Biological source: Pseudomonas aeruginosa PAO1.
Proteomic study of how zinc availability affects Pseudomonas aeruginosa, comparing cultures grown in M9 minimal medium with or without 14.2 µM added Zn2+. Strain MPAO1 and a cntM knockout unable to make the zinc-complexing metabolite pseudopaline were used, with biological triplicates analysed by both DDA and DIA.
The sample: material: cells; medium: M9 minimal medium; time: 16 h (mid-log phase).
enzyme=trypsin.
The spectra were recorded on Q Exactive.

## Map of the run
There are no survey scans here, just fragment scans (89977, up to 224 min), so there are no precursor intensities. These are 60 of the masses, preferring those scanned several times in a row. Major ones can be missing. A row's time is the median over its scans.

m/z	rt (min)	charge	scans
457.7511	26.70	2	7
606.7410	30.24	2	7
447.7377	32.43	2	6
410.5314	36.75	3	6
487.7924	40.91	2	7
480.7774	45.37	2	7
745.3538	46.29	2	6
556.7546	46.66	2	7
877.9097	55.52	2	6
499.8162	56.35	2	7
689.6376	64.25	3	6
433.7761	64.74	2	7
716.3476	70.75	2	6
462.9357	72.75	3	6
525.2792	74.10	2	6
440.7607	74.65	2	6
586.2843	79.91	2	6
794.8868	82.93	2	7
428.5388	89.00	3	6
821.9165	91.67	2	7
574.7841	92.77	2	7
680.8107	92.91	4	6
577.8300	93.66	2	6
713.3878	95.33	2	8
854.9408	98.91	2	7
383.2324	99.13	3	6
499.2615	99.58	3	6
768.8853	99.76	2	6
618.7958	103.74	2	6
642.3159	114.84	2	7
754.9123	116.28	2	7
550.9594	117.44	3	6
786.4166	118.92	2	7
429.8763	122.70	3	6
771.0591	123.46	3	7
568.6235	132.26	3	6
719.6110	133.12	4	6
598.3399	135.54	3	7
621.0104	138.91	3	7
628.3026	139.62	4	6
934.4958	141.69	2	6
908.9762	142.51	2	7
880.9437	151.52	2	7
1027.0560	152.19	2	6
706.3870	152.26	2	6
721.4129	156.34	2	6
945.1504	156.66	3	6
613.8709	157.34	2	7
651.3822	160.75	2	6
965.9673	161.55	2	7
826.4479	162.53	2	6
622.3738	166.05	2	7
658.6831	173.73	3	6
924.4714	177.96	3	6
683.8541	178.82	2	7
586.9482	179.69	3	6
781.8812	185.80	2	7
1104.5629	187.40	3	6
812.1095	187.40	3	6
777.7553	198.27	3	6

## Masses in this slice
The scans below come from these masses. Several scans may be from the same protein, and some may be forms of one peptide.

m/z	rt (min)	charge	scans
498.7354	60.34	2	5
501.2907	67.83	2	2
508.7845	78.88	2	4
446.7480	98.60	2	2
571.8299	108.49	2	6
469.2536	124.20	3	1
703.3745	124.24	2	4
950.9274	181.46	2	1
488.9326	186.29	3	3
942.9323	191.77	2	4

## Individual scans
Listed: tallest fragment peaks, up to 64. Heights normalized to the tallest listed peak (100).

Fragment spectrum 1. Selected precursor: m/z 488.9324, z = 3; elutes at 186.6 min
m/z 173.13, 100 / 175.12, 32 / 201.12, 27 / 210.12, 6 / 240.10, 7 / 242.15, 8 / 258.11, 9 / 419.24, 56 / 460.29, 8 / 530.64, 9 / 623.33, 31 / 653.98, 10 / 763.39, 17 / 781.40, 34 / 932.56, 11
Likeliest peptide: SLEGALLGTGFPFR (high)
From: Nus factor SuhB (suhB, Q9HXI4)
Ions assigned: 175.12: y1, 419.24: y3, 210.12: y3++, 623.33: y5, 781.40: y7, 201.12: b2, 763.39: y7-H2O, 173.13: a2, 240.10: internal EGA-H2O, 242.15: internal GAL, 258.11: internal EGA

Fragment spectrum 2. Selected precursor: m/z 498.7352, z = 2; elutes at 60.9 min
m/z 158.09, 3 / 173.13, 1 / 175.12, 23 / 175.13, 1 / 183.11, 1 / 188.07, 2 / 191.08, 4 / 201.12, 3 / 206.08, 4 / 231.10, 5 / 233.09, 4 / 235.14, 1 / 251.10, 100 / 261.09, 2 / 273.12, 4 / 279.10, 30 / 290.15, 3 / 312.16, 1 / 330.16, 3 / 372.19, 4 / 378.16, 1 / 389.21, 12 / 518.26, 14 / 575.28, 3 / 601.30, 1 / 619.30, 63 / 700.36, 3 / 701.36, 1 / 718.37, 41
Likeliest peptide: DYVTEVDR (very high)
From: Nus factor SuhB (suhB, Q9HXI4)
Ions assigned: 175.12: y1, 290.15: y2, 389.21: y3, 518.26: y4, 619.30: y5, 718.37: y6, 279.10: b2, 378.16: b3, 158.09: y1-NH3, 273.12: y2-NH3, 372.19: y3-NH3, 700.36: y6-H2O, 261.09: b2-H2O, 251.10: a2, 173.13: internal VT-CO, 183.11: internal VT-H2O, 201.12: internal VT, 231.10: internal TE, 312.16: internal VTE-H2O, 330.16: internal VTE

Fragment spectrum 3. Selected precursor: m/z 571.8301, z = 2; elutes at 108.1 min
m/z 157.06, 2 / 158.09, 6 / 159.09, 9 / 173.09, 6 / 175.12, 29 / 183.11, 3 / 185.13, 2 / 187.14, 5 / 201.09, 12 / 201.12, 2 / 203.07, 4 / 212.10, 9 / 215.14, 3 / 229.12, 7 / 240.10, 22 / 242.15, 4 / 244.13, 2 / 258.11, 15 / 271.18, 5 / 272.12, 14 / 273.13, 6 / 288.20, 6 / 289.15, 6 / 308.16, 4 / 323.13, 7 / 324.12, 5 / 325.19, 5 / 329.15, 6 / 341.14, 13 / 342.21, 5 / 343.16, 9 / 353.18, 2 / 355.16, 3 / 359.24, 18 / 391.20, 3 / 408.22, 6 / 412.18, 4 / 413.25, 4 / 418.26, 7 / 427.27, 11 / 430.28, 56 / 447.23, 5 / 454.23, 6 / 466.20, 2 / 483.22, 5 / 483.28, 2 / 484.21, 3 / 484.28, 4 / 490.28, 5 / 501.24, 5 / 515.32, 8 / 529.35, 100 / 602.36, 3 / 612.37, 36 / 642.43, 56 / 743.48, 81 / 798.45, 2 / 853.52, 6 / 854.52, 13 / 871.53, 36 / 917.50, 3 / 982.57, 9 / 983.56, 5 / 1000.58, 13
Likeliest peptide: AAEQTIVAALR (very high)
From: Nus factor SuhB (suhB, Q9HXI4)
Ions assigned: 175.12: y1, 288.20: y2, 359.24: y3, 430.28: y4, 529.35: y5, 642.43: y6, 743.48: y7, 871.53: y8, 1000.58: y9, 272.12: b3, 158.09: y1-NH3, 271.18: y2-NH3, 342.21: y3-NH3, 413.25: y4-NH3, 853.52: y8-H2O, 854.52: y8-NH3, 427.27: y8-H2O++, 982.57: y9-H2O, 983.56: y9-NH3, 483.22: b5-H2O, 244.13: a3, 173.09: internal AE-CO, 185.13: internal AL, 187.14: internal TI-CO, 201.09: internal AE, 215.14: internal TI, 240.10: internal EQ-H2O, 242.15: internal VAA, 258.11: internal EQ, 329.15: internal AEQ

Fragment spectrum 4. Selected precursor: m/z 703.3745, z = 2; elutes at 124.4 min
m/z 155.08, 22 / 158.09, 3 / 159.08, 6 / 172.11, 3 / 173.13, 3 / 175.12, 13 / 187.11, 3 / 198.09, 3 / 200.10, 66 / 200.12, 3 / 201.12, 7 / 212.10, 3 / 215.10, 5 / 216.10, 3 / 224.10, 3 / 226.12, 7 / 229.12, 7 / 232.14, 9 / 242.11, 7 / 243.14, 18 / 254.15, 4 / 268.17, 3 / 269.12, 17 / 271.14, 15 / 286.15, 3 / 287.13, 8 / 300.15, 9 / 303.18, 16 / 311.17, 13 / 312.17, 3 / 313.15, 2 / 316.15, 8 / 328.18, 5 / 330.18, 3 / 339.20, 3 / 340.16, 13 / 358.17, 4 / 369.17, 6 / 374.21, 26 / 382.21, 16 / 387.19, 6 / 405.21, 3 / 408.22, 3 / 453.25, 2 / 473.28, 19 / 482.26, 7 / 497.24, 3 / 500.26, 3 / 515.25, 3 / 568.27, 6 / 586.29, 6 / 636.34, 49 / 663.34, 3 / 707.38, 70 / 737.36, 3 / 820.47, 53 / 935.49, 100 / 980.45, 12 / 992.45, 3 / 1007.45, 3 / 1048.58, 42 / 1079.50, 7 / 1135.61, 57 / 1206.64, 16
Likeliest peptide: AGAASLDLAYVAAGR (very high)
From: Nus factor SuhB (suhB, Q9HXI4)
Ions assigned: 175.12: y1, 232.14: y2, 303.18: y3, 374.21: y4, 473.28: y5, 636.34: y6, 707.38: y7, 820.47: y8, 935.49: y9, 1048.58: y10, 1135.61: y11, 1206.64: y12, 200.10: b3, 271.14: b4, 358.17: b5, 158.09: y1-NH3, 286.15: y3-NH3, 340.16: b5-H2O, 453.25: b6-H2O, 568.27: b7-H2O, 172.11: a3, 243.14: a4, 330.18: a5, 159.08: internal AS, 173.13: internal SL-CO, 201.12: internal SL, 229.12: internal LD, 287.13: internal GAAS, 300.15: internal DLA, 316.15: internal SLD, 387.19: internal ASLD, 405.21: internal AYVA

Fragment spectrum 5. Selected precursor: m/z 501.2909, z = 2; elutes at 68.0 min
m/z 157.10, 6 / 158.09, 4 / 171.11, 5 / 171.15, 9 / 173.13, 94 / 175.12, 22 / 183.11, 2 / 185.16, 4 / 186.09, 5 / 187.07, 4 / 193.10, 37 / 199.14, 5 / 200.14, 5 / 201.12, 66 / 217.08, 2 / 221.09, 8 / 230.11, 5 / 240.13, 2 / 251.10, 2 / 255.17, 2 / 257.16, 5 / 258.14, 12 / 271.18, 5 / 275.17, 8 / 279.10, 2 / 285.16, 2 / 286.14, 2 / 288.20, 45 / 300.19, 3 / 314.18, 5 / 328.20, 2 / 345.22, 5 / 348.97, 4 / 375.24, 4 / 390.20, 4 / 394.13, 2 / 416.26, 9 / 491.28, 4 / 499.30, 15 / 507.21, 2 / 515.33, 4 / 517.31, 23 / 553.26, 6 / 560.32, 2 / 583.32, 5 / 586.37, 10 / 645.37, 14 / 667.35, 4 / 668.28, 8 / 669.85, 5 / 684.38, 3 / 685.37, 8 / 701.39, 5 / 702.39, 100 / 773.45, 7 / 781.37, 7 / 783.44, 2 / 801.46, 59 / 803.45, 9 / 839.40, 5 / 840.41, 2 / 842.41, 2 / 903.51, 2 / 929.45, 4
Likeliest peptide: SLVGQTAGIR (very high)
From: Nus factor SuhB (suhB, Q9HXI4)
Ions assigned: 175.12: y1, 288.20: y2, 345.22: y3, 416.26: y4, 517.31: y5, 645.37: y6, 702.39: y7, 801.46: y8, 201.12: b2, 300.19: b3, 158.09: y1-NH3, 271.18: y2-NH3, 328.20: y3-NH3, 499.30: y5-H2O, 314.18: y6-H2O++, 684.38: y7-H2O, 685.37: y7-NH3, 783.44: y8-H2O, 183.11: b2-H2O, 173.13: a2, 157.10: internal VG, 171.11: internal GI, 186.09: internal GQ, 230.11: internal QT, 285.16: internal VGQ

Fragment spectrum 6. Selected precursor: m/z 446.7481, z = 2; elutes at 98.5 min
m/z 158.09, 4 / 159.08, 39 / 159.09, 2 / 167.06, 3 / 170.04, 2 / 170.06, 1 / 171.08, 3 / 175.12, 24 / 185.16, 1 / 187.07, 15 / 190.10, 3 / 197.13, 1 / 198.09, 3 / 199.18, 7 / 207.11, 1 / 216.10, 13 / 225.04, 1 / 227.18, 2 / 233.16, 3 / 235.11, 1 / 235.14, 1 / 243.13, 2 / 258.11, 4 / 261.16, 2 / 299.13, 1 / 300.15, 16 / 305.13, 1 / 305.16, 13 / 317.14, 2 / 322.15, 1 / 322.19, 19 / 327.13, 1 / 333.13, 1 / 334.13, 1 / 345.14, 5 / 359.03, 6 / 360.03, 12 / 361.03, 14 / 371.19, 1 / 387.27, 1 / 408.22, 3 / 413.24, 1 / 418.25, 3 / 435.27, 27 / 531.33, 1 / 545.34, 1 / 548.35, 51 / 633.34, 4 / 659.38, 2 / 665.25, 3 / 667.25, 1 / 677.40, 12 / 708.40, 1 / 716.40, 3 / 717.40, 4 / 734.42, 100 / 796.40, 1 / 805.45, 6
Likeliest peptide: SAGELIFR (very high)
From: Nus factor SuhB (suhB, Q9HXI4)
Ions assigned: 175.12: y1, 322.19: y2, 435.27: y3, 548.35: y4, 677.40: y5, 734.42: y6, 805.45: y7, 159.08: b2, 216.10: b3, 345.14: b4, 158.09: y1-NH3, 305.16: y2-NH3, 418.25: y3-NH3, 531.33: y4-NH3, 659.38: y5-H2O, 716.40: y6-H2O, 198.09: b3-H2O, 327.13: b4-H2O, 317.14: a4, 187.07: internal GE, 199.18: internal LI-CO, 227.18: internal LI, 233.16: internal IF-CO, 243.13: internal EL, 258.11: internal AGE, 261.16: internal IF, 300.15: internal GEL, 371.19: internal AGEL, 413.24: internal GELI

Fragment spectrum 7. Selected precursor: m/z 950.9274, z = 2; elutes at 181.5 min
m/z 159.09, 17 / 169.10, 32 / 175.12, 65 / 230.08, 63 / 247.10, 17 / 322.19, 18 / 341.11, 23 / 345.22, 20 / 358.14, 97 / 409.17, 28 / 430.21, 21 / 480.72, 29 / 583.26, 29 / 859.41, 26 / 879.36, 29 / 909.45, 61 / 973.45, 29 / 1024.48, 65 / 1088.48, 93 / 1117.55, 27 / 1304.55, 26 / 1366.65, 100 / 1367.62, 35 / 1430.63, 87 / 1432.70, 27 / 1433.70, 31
Likeliest peptide: DNQIDNLDNYLNM(+15.99)FR (very high)
From: Nus factor SuhB (suhB, Q9HXI4)
Ions assigned: 175.12: y1, 322.19: y2, 583.26: y4, 859.41: y6, 973.45: y7, 1088.48: y8, 1430.63: y11, 230.08: b2, 358.14: b3, 909.45: y7-CH4SO, 1024.48: y8-CH4SO, 341.11: b3-NH3

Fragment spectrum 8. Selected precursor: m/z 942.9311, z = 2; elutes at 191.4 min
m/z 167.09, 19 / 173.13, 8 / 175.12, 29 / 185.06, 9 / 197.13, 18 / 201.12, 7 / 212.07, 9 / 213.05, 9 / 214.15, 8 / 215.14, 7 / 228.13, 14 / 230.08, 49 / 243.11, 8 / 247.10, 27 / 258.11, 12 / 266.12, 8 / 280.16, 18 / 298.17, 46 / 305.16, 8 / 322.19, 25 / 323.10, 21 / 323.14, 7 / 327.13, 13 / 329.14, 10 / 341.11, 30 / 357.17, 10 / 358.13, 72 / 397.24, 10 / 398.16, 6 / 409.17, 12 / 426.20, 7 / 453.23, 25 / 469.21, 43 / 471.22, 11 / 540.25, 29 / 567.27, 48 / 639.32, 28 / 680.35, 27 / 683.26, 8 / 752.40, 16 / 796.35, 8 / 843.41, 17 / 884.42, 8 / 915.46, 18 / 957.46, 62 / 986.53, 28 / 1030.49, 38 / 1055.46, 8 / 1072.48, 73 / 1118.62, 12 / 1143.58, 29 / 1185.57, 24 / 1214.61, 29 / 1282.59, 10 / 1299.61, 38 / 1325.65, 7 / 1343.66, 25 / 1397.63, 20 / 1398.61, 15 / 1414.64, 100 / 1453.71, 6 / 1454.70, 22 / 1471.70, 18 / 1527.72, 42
Compared with scan 7, the neutral mass is about 15.99 Da lighter. Recurring here: scan 7's b2, b3, y1 and y2. Moved by the same mass: that scan's y4 to 567.27, y6 to 843.41, y7 to 957.46, y8 to 1072.48, y11 to 1414.64.
Likeliest peptide: DNQIDNLDNYLNMFR (very high)
From: Nus factor SuhB (suhB, Q9HXI4)
Ions assigned: 175.12: y1, 322.19: y2, 453.23: y3, 567.27: y4, 680.35: y5, 843.41: y6, 957.46: y7, 1072.48: y8, 1185.57: y9, 1299.61: y10, 1414.64: y11, 1527.72: y12, 230.08: b2, 358.13: b3, 471.22: b4, 305.16: y2-NH3, 1055.46: y8-NH3, 1282.59: y10-NH3, 212.07: b2-H2O, 213.05: b2-NH3, 341.11: b3-NH3, 683.26: b6-NH3, 796.35: b7-NH3, 228.13: internal NL, 243.11: internal NQ, 357.17: internal QID

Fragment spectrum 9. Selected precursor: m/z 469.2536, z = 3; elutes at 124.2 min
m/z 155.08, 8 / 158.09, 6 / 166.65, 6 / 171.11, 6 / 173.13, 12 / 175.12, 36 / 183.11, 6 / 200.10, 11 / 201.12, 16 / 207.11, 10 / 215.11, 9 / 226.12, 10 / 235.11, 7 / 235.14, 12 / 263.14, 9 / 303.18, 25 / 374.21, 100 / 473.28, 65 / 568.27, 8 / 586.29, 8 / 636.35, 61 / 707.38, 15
The same neutral mass as scan 4, at another charge and at about the same time. The peaks in common include that scan's b3, y1, y3, y4, y5, y6 and y7.
Likeliest peptide: AGAASLDLAYVAAGR (very high)
From: Nus factor SuhB (suhB, Q9HXI4)
Ions assigned: 175.12: y1, 303.18: y3, 374.21: y4, 473.28: y5, 636.35: y6, 707.38: y7, 200.10: b3, 158.09: y1-NH3, 215.11: y2-NH3, 568.27: b7-H2O, 171.11: internal VA, 173.13: internal SL-CO, 183.11: internal SL-H2O, 201.12: internal SL, 207.11: internal AY-CO, 235.11: internal AY, 235.14: internal YV-CO, 263.14: internal YV

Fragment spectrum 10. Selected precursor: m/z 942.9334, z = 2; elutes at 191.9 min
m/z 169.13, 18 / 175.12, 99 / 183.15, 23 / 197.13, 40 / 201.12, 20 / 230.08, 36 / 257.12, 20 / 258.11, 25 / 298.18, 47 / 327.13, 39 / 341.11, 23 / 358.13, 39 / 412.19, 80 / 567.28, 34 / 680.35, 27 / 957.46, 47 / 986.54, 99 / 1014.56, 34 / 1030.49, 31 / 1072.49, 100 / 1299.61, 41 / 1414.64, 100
The same precursor as scan 8 and at about the same time. Recurring here: scan 8's b2, b3, y1, y5, y7, y8, y10 and y11.
Likeliest peptide: DNQIDNLDNYLNMFR (very high)
From: Nus factor SuhB (suhB, Q9HXI4)
Ions assigned: 175.12: y1, 680.35: y5, 957.46: y7, 1072.49: y8, 1299.61: y10, 1414.64: y11, 230.08: b2, 358.13: b3, 341.11: b3-NH3

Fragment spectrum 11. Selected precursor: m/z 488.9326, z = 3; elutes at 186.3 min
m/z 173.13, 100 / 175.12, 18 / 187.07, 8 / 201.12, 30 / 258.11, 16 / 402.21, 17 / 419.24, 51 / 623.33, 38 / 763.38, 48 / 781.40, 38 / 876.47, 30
Same precursor as scan 1 and at about the same time. Recurring here: that scan's b2, y1, y3, y5 and y7.
Likeliest peptide: SLEGALLGTGFPFR (high)
From: Nus factor SuhB (suhB, Q9HXI4)
Ions assigned: 175.12: y1, 419.24: y3, 623.33: y5, 781.40: y7, 201.12: b2, 402.21: y3-NH3, 763.38: y7-H2O, 876.47: y8-H2O, 173.13: a2, 187.07: internal EG, 258.11: internal EGA

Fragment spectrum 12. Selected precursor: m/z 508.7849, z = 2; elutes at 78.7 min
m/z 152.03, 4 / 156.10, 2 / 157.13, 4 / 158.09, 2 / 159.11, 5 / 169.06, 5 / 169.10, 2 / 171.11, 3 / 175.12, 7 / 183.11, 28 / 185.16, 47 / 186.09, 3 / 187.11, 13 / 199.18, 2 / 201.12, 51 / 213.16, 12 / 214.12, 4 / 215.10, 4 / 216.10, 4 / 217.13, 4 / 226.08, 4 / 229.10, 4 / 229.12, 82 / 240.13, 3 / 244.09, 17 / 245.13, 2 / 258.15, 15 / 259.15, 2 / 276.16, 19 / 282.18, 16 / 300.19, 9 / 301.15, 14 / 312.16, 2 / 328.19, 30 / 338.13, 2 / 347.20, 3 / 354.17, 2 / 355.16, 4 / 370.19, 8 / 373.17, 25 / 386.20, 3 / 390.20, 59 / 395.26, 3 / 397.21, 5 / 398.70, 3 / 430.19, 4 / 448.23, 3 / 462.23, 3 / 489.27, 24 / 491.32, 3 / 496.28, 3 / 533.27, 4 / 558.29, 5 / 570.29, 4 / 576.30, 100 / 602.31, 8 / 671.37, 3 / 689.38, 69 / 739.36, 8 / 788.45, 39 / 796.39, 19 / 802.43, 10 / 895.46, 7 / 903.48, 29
Likeliest peptide: LDVISVNEK (very high)
From: Nus factor SuhB (suhB, Q9HXI4)
Ions assigned: 276.16: y2, 390.20: y3, 489.27: y4, 576.30: y5, 689.38: y6, 788.45: y7, 903.48: y8, 229.12: b2, 328.19: b3, 258.15: y2-H2O, 373.17: y3-NH3, 558.29: y5-H2O, 671.37: y6-H2O, 201.12: a2, 300.19: a3, 159.11: internal SV-CO, 169.10: internal SV-H2O, 185.16: internal VI-CO, 187.11: internal SV, 213.16: internal VI, 214.12: internal VN, 215.10: internal DV, 216.10: internal NE-CO, 226.08: internal NE-H2O, 244.09: internal NE, 301.15: internal SVN, 430.19: internal SVNE

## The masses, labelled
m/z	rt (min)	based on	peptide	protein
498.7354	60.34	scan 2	DYVTEVDR	suhB
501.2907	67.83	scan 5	SLVGQTAGIR	suhB
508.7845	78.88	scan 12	LDVISVNEK	suhB
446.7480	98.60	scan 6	SAGELIFR	suhB
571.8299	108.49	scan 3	AAEQTIVAALR	suhB
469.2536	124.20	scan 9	AGAASLDLAYVAAGR	suhB
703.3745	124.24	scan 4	AGAASLDLAYVAAGR	suhB
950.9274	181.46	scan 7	DNQIDNLDNYLNM(+15.99)FR	suhB
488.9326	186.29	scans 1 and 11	SLEGALLGTGFPFR	suhB
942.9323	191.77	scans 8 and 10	DNQIDNLDNYLNMFR	suhB

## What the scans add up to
- Scans 1, 2, 3, 4, 5, 6, 7, 8, 9, 10, 11 and 12: 8 peptides of Nus factor SuhB (suhB, Q9HXI4). These scans cover residues 14-21, 26-34, 38-56, 149-187 and 189-203 of its 271 residues.